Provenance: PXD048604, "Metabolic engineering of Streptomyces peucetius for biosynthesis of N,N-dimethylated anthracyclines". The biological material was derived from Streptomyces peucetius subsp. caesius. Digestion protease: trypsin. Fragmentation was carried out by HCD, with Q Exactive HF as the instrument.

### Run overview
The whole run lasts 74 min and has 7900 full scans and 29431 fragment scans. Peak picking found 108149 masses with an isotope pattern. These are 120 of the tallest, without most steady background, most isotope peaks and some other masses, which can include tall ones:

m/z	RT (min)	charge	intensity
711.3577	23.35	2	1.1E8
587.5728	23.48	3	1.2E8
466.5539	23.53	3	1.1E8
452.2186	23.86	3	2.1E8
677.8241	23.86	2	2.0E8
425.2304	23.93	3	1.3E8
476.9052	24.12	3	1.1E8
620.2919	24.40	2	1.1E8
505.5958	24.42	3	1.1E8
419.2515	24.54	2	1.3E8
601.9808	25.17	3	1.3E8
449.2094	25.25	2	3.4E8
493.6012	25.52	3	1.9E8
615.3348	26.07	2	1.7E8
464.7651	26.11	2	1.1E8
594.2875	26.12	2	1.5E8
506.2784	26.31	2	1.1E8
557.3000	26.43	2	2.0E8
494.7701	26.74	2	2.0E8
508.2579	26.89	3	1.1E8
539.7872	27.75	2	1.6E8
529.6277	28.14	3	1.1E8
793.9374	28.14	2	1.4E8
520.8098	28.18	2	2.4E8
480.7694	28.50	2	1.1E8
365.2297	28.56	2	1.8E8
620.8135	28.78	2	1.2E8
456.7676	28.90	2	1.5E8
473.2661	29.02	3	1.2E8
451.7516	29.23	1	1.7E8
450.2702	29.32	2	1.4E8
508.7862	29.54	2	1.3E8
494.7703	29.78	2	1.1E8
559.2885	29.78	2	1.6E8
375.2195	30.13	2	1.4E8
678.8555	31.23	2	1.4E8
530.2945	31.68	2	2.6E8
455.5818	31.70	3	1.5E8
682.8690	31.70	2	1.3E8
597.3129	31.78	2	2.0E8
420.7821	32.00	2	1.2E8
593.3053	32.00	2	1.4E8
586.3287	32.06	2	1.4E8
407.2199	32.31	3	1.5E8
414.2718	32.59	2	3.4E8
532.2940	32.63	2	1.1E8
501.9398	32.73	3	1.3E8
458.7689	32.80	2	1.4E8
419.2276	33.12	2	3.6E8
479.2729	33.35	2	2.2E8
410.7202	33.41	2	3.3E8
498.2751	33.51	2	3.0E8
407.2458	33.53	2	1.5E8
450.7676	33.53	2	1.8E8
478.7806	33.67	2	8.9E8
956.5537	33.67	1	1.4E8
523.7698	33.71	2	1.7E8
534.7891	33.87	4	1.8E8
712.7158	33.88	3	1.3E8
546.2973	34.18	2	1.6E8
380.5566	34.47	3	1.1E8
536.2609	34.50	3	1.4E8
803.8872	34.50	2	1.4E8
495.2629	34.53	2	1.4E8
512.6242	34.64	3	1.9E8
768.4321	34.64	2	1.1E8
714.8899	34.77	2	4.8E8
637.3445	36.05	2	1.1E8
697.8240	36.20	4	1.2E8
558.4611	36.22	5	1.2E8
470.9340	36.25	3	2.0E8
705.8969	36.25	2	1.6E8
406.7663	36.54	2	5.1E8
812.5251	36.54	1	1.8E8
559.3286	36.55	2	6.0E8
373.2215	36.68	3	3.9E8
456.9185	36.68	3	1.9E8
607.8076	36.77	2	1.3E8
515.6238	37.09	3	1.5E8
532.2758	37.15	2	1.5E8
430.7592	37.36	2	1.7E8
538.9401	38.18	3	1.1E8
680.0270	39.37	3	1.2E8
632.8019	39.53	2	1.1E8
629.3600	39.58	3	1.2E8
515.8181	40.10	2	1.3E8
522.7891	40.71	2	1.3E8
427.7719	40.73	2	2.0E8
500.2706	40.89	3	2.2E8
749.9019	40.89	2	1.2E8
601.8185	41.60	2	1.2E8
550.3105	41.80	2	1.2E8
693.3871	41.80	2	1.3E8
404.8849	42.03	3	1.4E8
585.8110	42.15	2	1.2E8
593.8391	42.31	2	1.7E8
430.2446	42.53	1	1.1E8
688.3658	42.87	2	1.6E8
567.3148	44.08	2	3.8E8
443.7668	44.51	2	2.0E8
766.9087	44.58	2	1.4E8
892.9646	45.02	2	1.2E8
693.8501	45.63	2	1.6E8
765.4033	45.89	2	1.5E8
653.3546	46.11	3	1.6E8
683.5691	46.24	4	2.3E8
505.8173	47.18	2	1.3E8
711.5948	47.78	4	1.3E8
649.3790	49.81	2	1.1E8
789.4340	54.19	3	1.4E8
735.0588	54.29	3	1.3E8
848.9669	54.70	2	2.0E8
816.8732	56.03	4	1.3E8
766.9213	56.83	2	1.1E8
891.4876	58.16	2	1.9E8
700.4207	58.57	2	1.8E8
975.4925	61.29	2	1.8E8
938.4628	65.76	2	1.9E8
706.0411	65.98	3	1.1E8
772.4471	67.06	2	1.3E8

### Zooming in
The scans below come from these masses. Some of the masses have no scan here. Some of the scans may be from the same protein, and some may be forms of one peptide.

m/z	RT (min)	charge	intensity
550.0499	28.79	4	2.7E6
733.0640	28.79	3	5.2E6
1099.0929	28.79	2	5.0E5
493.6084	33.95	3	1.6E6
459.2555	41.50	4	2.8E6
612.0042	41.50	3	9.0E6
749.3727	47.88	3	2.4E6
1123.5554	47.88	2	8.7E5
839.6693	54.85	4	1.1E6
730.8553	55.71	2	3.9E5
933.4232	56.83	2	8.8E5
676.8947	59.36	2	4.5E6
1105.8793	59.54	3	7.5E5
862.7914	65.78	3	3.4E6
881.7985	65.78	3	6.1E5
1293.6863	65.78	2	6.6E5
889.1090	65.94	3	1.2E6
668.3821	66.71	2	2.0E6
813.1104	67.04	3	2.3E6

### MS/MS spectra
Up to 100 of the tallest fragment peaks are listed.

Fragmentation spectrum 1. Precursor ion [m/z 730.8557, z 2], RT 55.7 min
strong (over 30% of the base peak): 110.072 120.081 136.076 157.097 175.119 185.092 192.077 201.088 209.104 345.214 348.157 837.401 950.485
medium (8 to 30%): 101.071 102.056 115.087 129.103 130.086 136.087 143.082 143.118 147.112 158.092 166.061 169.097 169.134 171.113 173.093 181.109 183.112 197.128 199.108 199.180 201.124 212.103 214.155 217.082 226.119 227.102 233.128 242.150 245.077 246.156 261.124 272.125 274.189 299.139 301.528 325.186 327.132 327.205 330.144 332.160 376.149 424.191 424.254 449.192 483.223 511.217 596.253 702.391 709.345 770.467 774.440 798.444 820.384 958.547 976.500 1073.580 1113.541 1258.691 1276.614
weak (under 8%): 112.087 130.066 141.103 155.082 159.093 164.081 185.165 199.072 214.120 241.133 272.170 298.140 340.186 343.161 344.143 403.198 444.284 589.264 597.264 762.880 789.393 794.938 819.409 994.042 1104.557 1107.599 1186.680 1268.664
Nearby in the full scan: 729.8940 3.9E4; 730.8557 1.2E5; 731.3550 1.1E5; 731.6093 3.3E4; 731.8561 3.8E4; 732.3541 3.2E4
Likeliest peptide: SPYYIQLFC(cam)NR
P(correct): 99%
Close rivals: none
Assigned peaks:
136.076 → immonium Y
175.119 → y1
950.485 → y7
837.401 → y6
348.157 → b3
120.081 → immonium F
157.097 → a2
185.092 → b2
1113.541 → y8
596.253 → y4
709.345 → y5
483.223 → a4
511.217 → b4
820.384 → y6-NH3
1276.614 → y9
330.144 → b3-H2O
449.192 → y3
158.092 → y1-NH3
101.071 → immonium Q
112.087 → immonium R-NH3

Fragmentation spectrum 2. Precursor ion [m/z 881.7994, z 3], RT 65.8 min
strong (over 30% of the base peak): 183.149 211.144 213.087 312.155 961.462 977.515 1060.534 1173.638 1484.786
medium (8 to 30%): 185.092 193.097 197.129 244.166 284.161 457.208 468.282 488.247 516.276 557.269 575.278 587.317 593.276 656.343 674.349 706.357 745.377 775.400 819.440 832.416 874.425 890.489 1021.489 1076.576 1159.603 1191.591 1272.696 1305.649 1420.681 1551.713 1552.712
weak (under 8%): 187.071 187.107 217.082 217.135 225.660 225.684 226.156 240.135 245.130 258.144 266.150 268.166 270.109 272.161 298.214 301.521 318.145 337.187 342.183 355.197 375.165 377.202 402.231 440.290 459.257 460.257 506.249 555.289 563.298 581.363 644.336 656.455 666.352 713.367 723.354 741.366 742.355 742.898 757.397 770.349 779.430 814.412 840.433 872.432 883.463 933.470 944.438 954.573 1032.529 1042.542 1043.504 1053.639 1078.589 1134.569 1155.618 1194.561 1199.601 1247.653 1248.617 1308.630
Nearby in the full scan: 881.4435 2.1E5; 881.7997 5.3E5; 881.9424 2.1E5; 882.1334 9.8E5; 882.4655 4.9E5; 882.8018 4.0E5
Likeliest peptide: (cam)-YPGLSVTGEVVPDVPVSALLSETEK
P(correct): 75%
Close rivals: none
Assigned peaks:
213.087 → int(PD)
1173.638 → y11
961.462 → b9
1060.534 → b10
1484.786 → y14
312.155 → int(VPD)
977.515 → y9
488.247 → b4
656.343 → b6-H2O
284.161 → int(PVS)
593.276 → y5
775.400 → b7
706.357 → y6
1159.603 → b11
674.349 → b6
197.129 → int(VP)
185.092 → int(PD-CO)
575.278 → b5
890.489 → y8
819.440 → y7
1076.576 → y10
193.097 → a1
832.416 → b8
468.282 → int(PVSAL)
557.269 → b5-H2O
587.317 → y11^2+
1272.696 → y12
355.197 → int(PGLS)
266.150 → int(PVS-H2O)
506.249 → y4
377.202 → y3
933.470 → a9
318.145 → b2
757.397 → b7-H2O
268.166 → int(PGL)
298.214 → int(ALL)
814.412 → b8-H2O
1155.618 → y11-H2O
460.257 → a4
375.165 → b3
187.071 → int(GE)
581.363 → int(PVSALL)
1078.589 → y21^2+
272.161 → int(SAL)
1032.529 → a10
258.144 → y2-H2O
742.898 → y14^2+
187.107 → int(SV)
217.082 → int(SE)

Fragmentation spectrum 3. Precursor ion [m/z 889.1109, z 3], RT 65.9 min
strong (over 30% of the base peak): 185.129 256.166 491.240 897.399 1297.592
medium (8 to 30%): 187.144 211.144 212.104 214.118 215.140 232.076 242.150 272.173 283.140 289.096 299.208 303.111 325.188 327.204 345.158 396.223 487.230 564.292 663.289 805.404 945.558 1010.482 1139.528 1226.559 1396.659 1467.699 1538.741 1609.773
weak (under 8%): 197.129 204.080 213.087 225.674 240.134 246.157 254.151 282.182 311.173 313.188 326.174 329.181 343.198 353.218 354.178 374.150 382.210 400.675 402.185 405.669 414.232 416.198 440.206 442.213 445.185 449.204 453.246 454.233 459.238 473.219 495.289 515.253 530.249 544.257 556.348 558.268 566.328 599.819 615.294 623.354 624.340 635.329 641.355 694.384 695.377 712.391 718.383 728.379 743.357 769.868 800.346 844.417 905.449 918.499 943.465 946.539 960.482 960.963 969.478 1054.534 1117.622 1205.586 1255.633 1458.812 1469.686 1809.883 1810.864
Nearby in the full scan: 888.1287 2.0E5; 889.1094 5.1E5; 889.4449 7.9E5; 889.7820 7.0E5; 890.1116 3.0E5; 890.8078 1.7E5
Likeliest peptide: LAAAC(cam)AGLQSLAAAVASELPHGDGQMR
P(correct): 99%
Close rivals: none
Assigned peaks:
897.399 → y8
1297.592 → y12
256.166 → b3
185.129 → b2
491.240 → y4
1226.559 → y11
1396.659 → y13
1467.699 → y14
1010.482 → y9
1538.741 → y15
663.289 → y6
1609.773 → y16
327.204 → b4
303.111 → int(AAC(cam))
289.096 → int(C(cam)AG)
242.150 → int(LQ)
214.118 → int(AAA)
299.208 → a4
211.144 → int(LP)
232.076 → int(AC(cam))
1139.528 → y10
487.230 → b5
905.449 → y18^2+
311.173 → int(LQS-H2O)
449.204 → y8^2+
374.150 → int(AAAC(cam))
1054.534 → y21^2+
313.188 → int(AAAV)
943.465 → b10
615.294 → b7
1809.883 → y18
343.198 → int(SLAA)
459.238 → a5
769.868 → y15^2+
960.482 → y19-H2O^2+
969.478 → y19^2+
204.080 → int(AC(cam)-CO)
728.379 → b8
558.268 → b6
329.181 → int(LQS)
400.675 → y7^2+
960.963 → y19-NH3^2+
1205.586 → y24^2+
800.346 → y7

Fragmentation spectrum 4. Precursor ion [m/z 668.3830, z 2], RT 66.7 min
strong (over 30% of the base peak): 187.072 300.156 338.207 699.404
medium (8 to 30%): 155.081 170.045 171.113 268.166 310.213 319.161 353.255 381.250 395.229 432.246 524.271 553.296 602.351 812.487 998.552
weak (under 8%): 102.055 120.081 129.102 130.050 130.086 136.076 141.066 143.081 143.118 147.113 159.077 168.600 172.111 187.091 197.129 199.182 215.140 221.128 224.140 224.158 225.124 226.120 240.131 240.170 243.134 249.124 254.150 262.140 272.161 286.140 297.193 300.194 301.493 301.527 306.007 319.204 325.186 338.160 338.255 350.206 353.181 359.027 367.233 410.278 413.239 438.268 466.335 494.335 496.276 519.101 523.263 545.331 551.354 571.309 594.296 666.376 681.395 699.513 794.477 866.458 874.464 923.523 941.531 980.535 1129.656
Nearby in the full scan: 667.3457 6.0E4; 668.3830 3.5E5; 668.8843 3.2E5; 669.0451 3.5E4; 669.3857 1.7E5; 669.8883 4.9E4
Likeliest peptide: (pyro)-QLLGELPGLIGDK
P(correct): 99%
Close rivals: none
Assigned peaks:
699.404 → y7
338.207 → b3
187.072 → int(GE)
300.156 → int(LGE)
319.161 → y3
268.166 → int(LPG)
812.487 → y8
395.229 → b4
432.246 → y4
553.296 → int(PGLIGD)
998.552 → y10
524.271 → b5
381.250 → int(LPGL)
171.113 → int(LG)
310.213 → a3
155.081 → int(PG)
602.351 → y6
147.113 → y1
197.129 → a2
681.395 → y7-H2O
129.102 → y1-H2O
243.134 → int(EL)
262.140 → y2
102.055 → immonium E
941.531 → y9
350.206 → y7^2+
367.233 → a4
545.331 → y5
130.086 → y1-NH3
496.276 → a5
413.239 → int(LLGE)
225.124 → b2
143.118 → int(LG-CO)
794.477 → y8-H2O
980.535 → y10-H2O
286.140 → int(IGD)
215.140 → int(EL-CO)
159.077 → int(GE-CO)
923.523 → y9-H2O

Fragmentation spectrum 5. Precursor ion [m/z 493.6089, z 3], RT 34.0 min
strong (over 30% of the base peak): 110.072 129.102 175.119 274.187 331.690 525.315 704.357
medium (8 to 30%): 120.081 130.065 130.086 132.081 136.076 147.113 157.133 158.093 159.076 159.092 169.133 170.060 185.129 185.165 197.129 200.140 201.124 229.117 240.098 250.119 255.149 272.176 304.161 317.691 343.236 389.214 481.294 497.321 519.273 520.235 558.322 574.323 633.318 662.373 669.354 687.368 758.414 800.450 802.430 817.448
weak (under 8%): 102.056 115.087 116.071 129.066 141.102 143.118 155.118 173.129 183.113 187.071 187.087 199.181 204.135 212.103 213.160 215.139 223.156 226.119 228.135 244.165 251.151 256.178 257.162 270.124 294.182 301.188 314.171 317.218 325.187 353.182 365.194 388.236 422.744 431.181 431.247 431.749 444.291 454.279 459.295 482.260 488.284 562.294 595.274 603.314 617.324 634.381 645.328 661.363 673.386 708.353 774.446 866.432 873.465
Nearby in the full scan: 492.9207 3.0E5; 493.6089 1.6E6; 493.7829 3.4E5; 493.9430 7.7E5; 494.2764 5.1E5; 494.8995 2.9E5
Likeliest peptide: RVPTAHISLDDVR
P(correct): 99%
Close rivals: none
From: ATP-binding protein (OGH68_06105, A0ABY6I276)
Assigned peaks:
110.072 → immonium H
274.187 → y2
525.315 → b5
175.119 → y1
704.357 → y6
331.690 → b6^2+
662.373 → b6
120.081 → b2-NH3^2+
497.321 → a5
817.448 → y7
158.093 → y1-NH3
389.214 → y3
431.749 → b8^2+
422.744 → b8-H2O^2+
617.324 → y5
634.381 → a6
257.162 → y2-NH3
603.314 → b11^2+
256.178 → b2
454.279 → b4
388.236 → b7^2+

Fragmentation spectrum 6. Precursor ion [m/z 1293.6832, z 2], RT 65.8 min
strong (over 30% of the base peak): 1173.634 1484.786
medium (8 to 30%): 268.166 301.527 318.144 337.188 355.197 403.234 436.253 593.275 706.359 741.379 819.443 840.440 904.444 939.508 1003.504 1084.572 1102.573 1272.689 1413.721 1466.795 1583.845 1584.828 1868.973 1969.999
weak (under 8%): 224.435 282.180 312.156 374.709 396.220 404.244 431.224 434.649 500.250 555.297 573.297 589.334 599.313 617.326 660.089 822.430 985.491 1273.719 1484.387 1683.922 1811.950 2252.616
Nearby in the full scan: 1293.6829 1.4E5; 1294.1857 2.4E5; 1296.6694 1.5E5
Likeliest peptide: YPGLSVTGEVVPDVPVSALLSETEK
P(correct): 99%
Close rivals: none
Assigned peaks:
1484.786 → y14
1173.634 → y11
1583.845 → y15
1102.573 → b11
1003.504 → b10
1272.689 → y12
1969.999 → y19
593.275 → y5
403.234 → a4
1868.973 → y18
268.166 → int(PGL)
318.144 → b3
355.197 → int(PGLS)
1084.572 → b11-H2O
819.443 → y7
904.444 → b9
706.359 → y6
1413.721 → b14
312.156 → int(VPD)
589.334 → a6
617.326 → b6
1811.950 → y17
431.224 → b4
985.491 → b10-H2O
599.313 → b6-H2O
500.250 → b5-H2O

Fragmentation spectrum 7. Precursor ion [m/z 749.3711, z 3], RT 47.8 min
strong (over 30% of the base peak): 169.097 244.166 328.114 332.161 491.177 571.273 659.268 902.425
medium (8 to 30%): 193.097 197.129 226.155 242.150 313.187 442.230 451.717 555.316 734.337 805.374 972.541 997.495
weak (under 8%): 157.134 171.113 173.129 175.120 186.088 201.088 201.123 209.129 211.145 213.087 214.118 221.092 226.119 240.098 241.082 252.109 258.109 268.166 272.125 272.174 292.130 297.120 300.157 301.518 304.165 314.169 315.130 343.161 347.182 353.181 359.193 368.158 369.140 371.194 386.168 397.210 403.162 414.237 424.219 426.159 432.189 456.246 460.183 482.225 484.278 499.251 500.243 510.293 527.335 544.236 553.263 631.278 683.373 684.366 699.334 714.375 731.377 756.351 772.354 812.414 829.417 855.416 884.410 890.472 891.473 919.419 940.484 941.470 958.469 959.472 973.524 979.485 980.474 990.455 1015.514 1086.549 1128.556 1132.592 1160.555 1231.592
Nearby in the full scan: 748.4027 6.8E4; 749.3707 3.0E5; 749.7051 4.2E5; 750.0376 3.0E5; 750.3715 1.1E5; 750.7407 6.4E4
Likeliest peptide: AAVAELQEQGYALPAYPDDPK
P(correct): 99%
Close rivals: none
Assigned peaks:
244.166 → y2
902.425 → y8
659.268 → int(PAYPDD)
571.273 → y5
332.161 → int(PAY)
169.097 → int(PA)
491.177 → int(YPDD)
328.114 → int(PDD)
242.150 → b3
997.495 → b10
734.337 → y6
442.230 → b5
226.155 → y2-H2O
805.374 → y7
555.316 → b6
313.187 → b4
451.717 → y8^2+
193.097 → int(GY-CO)
371.194 → int(ELQ)
258.109 → int(QE)
499.251 → y9-H2O^2+
683.373 → b7
553.263 → y5-H2O
1015.514 → y9
353.181 → int(ELQ-H2O)
171.113 → int(AV)
201.088 → int(AE)
359.193 → y3
1086.549 → y10
213.087 → int(PD)
812.414 → b8
221.092 → int(GY)
314.169 → int(AEL)
414.237 → a5
1160.555 → b11
240.098 → int(QE-H2O)
297.120 → int(EQG-H2O)
292.130 → int(GYA)
980.474 → b10-NH3
1231.592 → b12
386.168 → int(QEQ)
300.157 → int(VAE)
424.219 → b5-H2O
979.485 → b10-H2O
186.088 → int(QG)
884.410 → y8-H2O
211.145 → int(LP)
315.130 → int(EQG)
368.158 → int(QEQ-H2O)

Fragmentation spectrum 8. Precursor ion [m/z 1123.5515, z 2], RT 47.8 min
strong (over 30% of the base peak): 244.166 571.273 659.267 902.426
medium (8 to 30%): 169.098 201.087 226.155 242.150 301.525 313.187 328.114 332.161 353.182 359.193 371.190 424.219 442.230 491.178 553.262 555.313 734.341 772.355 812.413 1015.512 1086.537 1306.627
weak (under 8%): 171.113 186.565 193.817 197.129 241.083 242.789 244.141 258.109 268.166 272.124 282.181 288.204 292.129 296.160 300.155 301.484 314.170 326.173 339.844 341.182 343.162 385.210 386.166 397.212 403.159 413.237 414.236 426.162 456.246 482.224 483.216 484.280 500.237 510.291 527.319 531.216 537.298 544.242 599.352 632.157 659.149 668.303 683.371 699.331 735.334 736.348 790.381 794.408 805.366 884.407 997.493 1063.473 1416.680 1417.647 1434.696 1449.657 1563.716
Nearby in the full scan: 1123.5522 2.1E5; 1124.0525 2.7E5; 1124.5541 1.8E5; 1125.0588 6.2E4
Same neutral mass as scan 7, at another charge and at about the same time. Recurring here: that scan's y2, y3, y5, y6, y7, y8, y9 and y10.
Likeliest peptide: AAVAELQEQGYALPAYPDDPK
P(correct): 99%
Close rivals: none
Assigned peaks:
571.273 → y5
244.166 → y2
902.426 → y8
659.267 → int(PAYPDD)
242.150 → b3
442.230 → b5
328.114 → int(PDD)
491.178 → int(YPDD)
332.161 → int(PAY)
734.341 → y6
371.190 → int(ELQ)
1015.512 → y9
1086.537 → y10
226.155 → y2-H2O
313.187 → b4
353.182 → int(ELQ-H2O)
169.098 → int(PA)
201.087 → int(AE)
555.313 → b6
359.193 → y3
553.262 → y5-H2O
1306.627 → y12
424.219 → b5-H2O
812.413 → b8
997.493 → b10
414.236 → a5
314.170 → int(AEL)
300.155 → int(VAE)
171.113 → int(AV)
258.109 → int(QE)
1563.716 → y14
386.166 → int(QEQ)
292.129 → int(GYA)
296.160 → int(AEL-H2O)
537.298 → b6-H2O
527.319 → a6
1417.647 → y13-NH3
413.237 → int(VAEL)
683.371 → b7
1416.680 → y13-H2O
805.366 → y7
341.182 → y3-H2O
794.408 → b8-H2O
884.407 → y8-H2O
544.242 → int(PAYPD)
282.181 → int(ALP)
1434.696 → y13
500.237 → int(ELQE)

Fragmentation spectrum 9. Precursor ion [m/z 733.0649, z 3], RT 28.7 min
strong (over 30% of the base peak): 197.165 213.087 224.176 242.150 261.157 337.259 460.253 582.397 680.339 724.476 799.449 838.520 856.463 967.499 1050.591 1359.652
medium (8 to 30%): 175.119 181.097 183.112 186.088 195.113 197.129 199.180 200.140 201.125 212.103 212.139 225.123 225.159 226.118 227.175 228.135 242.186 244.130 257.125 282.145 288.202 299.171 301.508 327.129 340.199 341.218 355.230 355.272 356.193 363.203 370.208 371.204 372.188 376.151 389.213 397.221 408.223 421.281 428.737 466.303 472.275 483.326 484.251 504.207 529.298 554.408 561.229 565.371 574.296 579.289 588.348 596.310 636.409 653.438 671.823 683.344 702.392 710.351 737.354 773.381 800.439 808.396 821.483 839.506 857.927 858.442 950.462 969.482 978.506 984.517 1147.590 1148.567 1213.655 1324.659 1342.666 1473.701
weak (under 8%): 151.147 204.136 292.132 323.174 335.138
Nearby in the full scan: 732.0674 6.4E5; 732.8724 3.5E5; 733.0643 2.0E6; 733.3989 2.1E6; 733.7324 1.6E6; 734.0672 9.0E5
Likeliest peptide: KLIQVAANPDYQGPNKAQNK
P(correct): 99%
Close rivals: none
Assigned peaks:
856.463 → y8
213.087 → int(PD)
1050.591 → b10
261.157 → y2
242.150 → int(IQ)
838.520 → b8
680.339 → y12^2+
1359.652 → y12
799.449 → y7
460.253 → y4
724.476 → b7
224.176 → b2-H2O
967.499 → y9-NH3
582.397 → b5
337.259 → b3-H2O
504.207 → int(PDYQ)
821.483 → b8-NH3
574.296 → y10^2+
1147.590 → y10
428.737 → y8^2+
341.218 → int(IQV)
808.396 → y15^2+
372.188 → y3-NH3
355.272 → b3
484.251 → y9-NH3^2+
653.438 → b6
671.823 → y12-NH3^2+
565.371 → b5-NH3
242.186 → b2
857.927 → y16^2+
257.125 → int(AAN)
376.151 → int(PDY)
588.348 → y5
200.140 → int(KA)
483.326 → b4
212.103 → int(NP)
195.113 → y3^2+
466.303 → b4-NH3
389.213 → y3
1473.701 → y13
737.354 → y13^2+
1213.655 → b11
299.171 → int(QVA)
340.199 → int(PNK)
370.208 → int(QVAA)
978.506 → y18^2+
228.135 → int(QV)
186.088 → int(AN)
984.517 → y9
244.130 → y2-NH3
371.204 → y3-H2O
227.175 → int(LI)
327.129 → int(NPD)
356.193 → int(VAAN)
225.159 → b2-NH3
397.221 → int(GPNK)
969.482 → y18-H2O^2+
636.409 → b6-NH3
561.229 → int(PDYQG)
702.392 → y6
199.180 → int(LI-CO)
292.132 → int(YQ)

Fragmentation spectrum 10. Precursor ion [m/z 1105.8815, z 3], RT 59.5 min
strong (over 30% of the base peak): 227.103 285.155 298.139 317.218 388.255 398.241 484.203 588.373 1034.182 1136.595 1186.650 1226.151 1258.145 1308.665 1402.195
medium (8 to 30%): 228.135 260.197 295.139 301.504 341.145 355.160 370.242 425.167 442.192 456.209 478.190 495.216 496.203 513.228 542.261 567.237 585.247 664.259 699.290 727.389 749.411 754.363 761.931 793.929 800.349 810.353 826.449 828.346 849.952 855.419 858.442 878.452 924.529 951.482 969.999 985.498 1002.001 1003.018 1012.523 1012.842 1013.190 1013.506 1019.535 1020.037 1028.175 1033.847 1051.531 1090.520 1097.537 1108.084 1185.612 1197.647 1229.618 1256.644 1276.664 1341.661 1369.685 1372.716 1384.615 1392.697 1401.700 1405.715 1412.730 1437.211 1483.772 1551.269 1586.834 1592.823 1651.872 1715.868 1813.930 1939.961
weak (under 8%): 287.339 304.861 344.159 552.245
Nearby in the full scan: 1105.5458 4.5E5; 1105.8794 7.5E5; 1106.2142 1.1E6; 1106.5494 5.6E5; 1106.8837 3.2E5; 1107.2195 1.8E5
Likeliest peptide: TNPEAGETGWGLVTADEPM(ox)RPGTTLESLAGLK picked at isotope +1
P(correct): 98%
Close rivals: none
Assigned peaks:
298.139 → int(PEA)
1402.195 → y27^2+ M+1
484.203 → int(PEAGE)
1136.595 → y22^2+
1034.182 → y30^3+ M+1
285.155 → a3
588.373 → y6
317.218 → y3
1186.650 → y12
388.255 → y4
1258.145 → y24^2+
1308.665 → y25^2+
1051.531 → y20^2+
1437.211 → y28^2+
858.442 → y16^2+
1276.664 → y25-CH4SO^2+
1401.700 → y27^2+
800.349 → b8
355.160 → int(PEAG)
1002.001 → y19^2+
496.203 → b5-NH3
793.929 → y15^2+
585.247 → int(PEAGET)
1033.847 → y30^3+
1020.037 → y20-CH4SO^2+ M+1
826.449 → y16-CH4SO^2+
442.192 → b4
425.167 → b4-NH3
341.145 → int(NPE)
1229.618 → y23^2+
1715.868 → y16
951.482 → y18^2+
1108.084 → y21^2+
761.931 → y15-CH4SO^2+
699.290 → b7
1019.535 → y20-CH4SO^2+
1586.834 → y15
370.242 → y4-H2O
1392.697 → y27-H2O^2+
260.197 → y2
295.139 → b3-H2O
513.228 → b5
495.216 → b5-H2O
849.952 → y16-NH3^2+
552.245 → b6-H2O

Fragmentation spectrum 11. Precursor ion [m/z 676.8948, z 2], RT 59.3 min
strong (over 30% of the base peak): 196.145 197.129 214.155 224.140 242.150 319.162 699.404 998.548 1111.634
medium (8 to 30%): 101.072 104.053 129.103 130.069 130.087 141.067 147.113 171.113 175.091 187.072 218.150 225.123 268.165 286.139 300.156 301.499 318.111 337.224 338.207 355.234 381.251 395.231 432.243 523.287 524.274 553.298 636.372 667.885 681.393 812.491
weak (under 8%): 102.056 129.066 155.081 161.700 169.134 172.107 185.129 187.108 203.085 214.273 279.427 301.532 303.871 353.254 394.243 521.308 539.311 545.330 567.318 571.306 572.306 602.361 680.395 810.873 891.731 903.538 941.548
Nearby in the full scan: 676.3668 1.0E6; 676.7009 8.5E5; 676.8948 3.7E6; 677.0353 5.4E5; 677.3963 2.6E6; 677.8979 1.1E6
Compared with scan 4, this peptide measures about 17.02 Da heavier. Shared peaks include scan 4's y1, y3, y4, y5, y6, y7, y8 and y10. Shifted by that mass: scan 4's b2 to 242.150, b3 to 355.234.
Likeliest peptide: QLLGELPGLIGDK
P(correct): 99%
Close rivals: none
Assigned peaks:
699.404 → y7
214.155 → a2
998.548 → y10
224.140 → b2-H2O
319.162 → y3
242.150 → b2
1111.634 → y11
300.156 → int(LGE)
338.207 → b3-NH3
553.298 → int(PGLIGD)
268.165 → int(LPG)
147.113 → y1
432.243 → y4
129.103 → y1-H2O
812.491 → y8
355.234 → b3
187.072 → int(GE)
667.885 → parent-H2O^2+
225.123 → b2-NH3
130.087 → y1-NH3
523.287 → b5-H2O
636.372 → b6-H2O
171.113 → int(LG)
395.231 → b4-NH3
286.139 → int(IGD)
681.393 → y7-H2O
101.072 → a1
524.274 → b5-NH3
337.224 → b3-H2O
381.251 → int(LPGL)
903.538 → b9-H2O
394.243 → b4-H2O
545.330 → y5
155.081 → int(PG)
602.361 → y6
102.056 → immonium E

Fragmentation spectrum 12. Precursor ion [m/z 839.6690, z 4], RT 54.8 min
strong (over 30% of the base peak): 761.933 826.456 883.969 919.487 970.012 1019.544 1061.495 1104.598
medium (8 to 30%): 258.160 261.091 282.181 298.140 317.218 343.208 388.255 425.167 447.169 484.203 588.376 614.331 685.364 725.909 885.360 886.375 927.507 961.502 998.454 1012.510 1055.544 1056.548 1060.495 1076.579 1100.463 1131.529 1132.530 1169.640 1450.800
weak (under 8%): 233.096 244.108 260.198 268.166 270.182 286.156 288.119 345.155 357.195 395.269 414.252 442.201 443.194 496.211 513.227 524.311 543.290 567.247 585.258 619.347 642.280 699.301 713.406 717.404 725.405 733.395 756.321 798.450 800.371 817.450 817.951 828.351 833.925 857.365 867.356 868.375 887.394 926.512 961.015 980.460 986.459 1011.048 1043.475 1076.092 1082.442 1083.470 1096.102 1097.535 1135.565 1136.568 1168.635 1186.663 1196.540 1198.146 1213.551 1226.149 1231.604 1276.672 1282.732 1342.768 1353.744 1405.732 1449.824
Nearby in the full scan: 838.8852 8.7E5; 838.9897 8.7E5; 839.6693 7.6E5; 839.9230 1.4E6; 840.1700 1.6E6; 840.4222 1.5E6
Likeliest peptide: no peptide assigned

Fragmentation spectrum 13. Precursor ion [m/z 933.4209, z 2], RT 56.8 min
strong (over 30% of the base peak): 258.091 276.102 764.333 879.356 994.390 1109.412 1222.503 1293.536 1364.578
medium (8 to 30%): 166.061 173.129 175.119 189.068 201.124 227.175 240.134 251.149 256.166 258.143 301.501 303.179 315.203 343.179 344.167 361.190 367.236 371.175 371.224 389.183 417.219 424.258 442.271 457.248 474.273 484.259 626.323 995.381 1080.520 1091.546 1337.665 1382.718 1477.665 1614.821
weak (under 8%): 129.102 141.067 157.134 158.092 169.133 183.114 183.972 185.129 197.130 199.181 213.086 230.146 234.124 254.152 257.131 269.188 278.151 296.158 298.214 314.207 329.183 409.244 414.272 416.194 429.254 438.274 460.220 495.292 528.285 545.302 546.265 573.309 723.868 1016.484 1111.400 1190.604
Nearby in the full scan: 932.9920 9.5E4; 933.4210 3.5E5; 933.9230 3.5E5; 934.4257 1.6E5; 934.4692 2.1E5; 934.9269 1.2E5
Likeliest peptide: MGSLLAALDDDSMENQR
P(correct): 99%
Close rivals: none
Assigned peaks:
1364.578 → y12
1293.536 → y11
1109.412 → y9
1222.503 → y10
764.333 → y6
994.390 → y8
276.102 → b3
258.091 → b3-H2O
879.356 → y7
1477.665 → y13
175.119 → y1
371.175 → b4-H2O
240.134 → int(GSL-H2O)
417.219 → y3
361.190 → a4
173.129 → int(SL-CO)
389.183 → b4
303.179 → y2
227.175 → int(LL)
256.166 → int(LAA)
189.068 → b2
201.124 → int(SL)
626.323 → b7-H2O
258.143 → int(GSL)
484.259 → b5-H2O
185.129 → int(LA)
546.265 → y4
157.134 → int(LA-CO)
183.114 → int(SL-H2O)
298.214 → int(LLA)
158.092 → y1-NH3
573.309 → b6
199.181 → int(LL-CO)
314.207 → int(SLL)

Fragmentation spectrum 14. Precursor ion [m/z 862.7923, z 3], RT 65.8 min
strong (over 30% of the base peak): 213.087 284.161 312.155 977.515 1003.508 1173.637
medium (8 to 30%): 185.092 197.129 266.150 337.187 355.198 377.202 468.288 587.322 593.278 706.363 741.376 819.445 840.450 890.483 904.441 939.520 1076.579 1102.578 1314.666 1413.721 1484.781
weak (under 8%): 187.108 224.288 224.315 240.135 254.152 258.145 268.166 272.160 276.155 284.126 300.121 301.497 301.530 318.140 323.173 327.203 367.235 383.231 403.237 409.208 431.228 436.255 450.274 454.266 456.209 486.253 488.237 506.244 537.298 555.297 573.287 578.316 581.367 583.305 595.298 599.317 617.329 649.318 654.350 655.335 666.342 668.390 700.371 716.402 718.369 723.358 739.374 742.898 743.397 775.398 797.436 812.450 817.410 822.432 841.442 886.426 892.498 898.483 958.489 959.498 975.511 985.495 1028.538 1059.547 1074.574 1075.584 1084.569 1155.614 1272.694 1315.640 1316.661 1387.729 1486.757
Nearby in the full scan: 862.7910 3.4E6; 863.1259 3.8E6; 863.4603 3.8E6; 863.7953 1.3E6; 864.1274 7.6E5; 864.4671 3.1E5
The same neutral mass as scan 6, at another charge and at about the same time. Recurring here: scan 6's b11, b14, y5, y6, y7, y11, y12 and y14.
Likeliest peptide: YPGLSVTGEVVPDVPVSALLSETEK
P(correct): 99%
Close rivals: none
Assigned peaks:
213.087 → int(PD)
1173.637 → y11
977.515 → y9
312.155 → int(VPD)
284.161 → int(PVS)
1003.508 → b10
904.441 → b9
1102.578 → b11
593.278 → y5
819.445 → y7
197.129 → int(VP)
706.363 → y6
1484.781 → y14
185.092 → int(PD-CO)
266.150 → int(PVS-H2O)
890.483 → y8
587.322 → y11^2+
1076.579 → y10
377.202 → y3
355.198 → int(PGLS)
1314.666 → b13
1413.721 → b14
581.367 → int(PVSALL)
617.329 → b6
506.244 → y4
718.369 → b7
1084.569 → b11-H2O
454.266 → int(PGLSV)
1155.614 → y11-H2O
268.166 → int(PGL)
985.495 → b10-H2O
488.237 → y4-H2O
1272.694 → y12
959.498 → y9-H2O
975.511 → a10
431.228 → b4
886.426 → b9-H2O
258.145 → y2-H2O
403.237 → a4
599.317 → b6-H2O
578.316 → y11-H2O^2+
743.397 → y14^2+ M+1
187.108 → int(SV)
1387.729 → y13
272.160 → int(SAL)
276.155 → y2
383.231 → int(VPVS)
700.371 → b7-H2O
409.208 → int(PDVP)
254.152 → int(SAL-H2O)
775.398 → b8
742.898 → y14^2+
1059.547 → y10-NH3

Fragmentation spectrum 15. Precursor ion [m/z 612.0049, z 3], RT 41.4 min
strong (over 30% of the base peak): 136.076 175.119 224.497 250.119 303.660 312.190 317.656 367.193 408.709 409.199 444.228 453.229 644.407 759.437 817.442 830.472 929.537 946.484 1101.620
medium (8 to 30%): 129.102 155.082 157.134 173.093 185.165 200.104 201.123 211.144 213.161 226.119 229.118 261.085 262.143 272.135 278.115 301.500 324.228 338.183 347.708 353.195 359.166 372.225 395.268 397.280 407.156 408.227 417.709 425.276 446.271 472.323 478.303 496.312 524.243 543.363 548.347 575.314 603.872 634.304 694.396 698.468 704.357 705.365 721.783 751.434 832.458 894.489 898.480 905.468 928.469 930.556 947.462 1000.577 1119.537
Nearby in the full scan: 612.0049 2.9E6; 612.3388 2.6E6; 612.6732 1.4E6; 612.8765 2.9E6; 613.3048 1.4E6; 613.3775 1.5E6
Likeliest peptide: DRHPQVTAVADTAALIR
P(correct): 99%
Close rivals: none
Assigned peaks:
830.472 → y8
317.656 → b5^2+
408.709 → b7-H2O^2+
409.199 → b3
175.119 → y1
759.437 → y7
929.537 → y9
453.229 → b8^2+
644.407 → y6
444.228 → b8-H2O^2+
1101.620 → y11
367.193 → b6^2+
1000.577 → y10
472.323 → y4
226.119 → int(PQ)
634.304 → b5
905.468 → b8
417.709 → b7^2+
543.363 → y5
155.082 → int(TA-H2O)
272.135 → b2
173.093 → int(TA)
201.123 → int(VT)

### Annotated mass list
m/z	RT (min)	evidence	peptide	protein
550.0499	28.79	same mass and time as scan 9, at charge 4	KLIQVAANPDYQGPNKAQNK	-
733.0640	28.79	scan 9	KLIQVAANPDYQGPNKAQNK	-
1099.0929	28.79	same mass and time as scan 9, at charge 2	KLIQVAANPDYQGPNKAQNK	-
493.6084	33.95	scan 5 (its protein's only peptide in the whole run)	RVPTAHISLDDVR	ATP-binding protein (A0ABY6I276) (rests on one peptide)
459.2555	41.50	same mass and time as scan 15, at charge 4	DRHPQVTAVADTAALIR	-
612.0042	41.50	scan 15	DRHPQVTAVADTAALIR	-
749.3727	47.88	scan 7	AAVAELQEQGYALPAYPDDPK	-
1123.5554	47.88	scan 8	AAVAELQEQGYALPAYPDDPK	-
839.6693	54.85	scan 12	unknown	-
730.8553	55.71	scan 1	SPYYIQLFC(cam)NR	-
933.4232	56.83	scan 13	MGSLLAALDDDSMENQR	-
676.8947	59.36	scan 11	QLLGELPGLIGDK	-
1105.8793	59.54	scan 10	TNPEAGETGWGLVTADEPM(ox)RPGTTLESLAGLK picked at isotope +1	-
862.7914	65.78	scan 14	YPGLSVTGEVVPDVPVSALLSETEK	-
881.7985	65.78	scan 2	(cam)-YPGLSVTGEVVPDVPVSALLSETEK (uncertain)	-
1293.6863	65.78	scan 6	YPGLSVTGEVVPDVPVSALLSETEK	-
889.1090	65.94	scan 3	LAAAC(cam)AGLQSLAAAVASELPHGDGQMR	-
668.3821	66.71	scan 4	(pyro)-QLLGELPGLIGDK	-
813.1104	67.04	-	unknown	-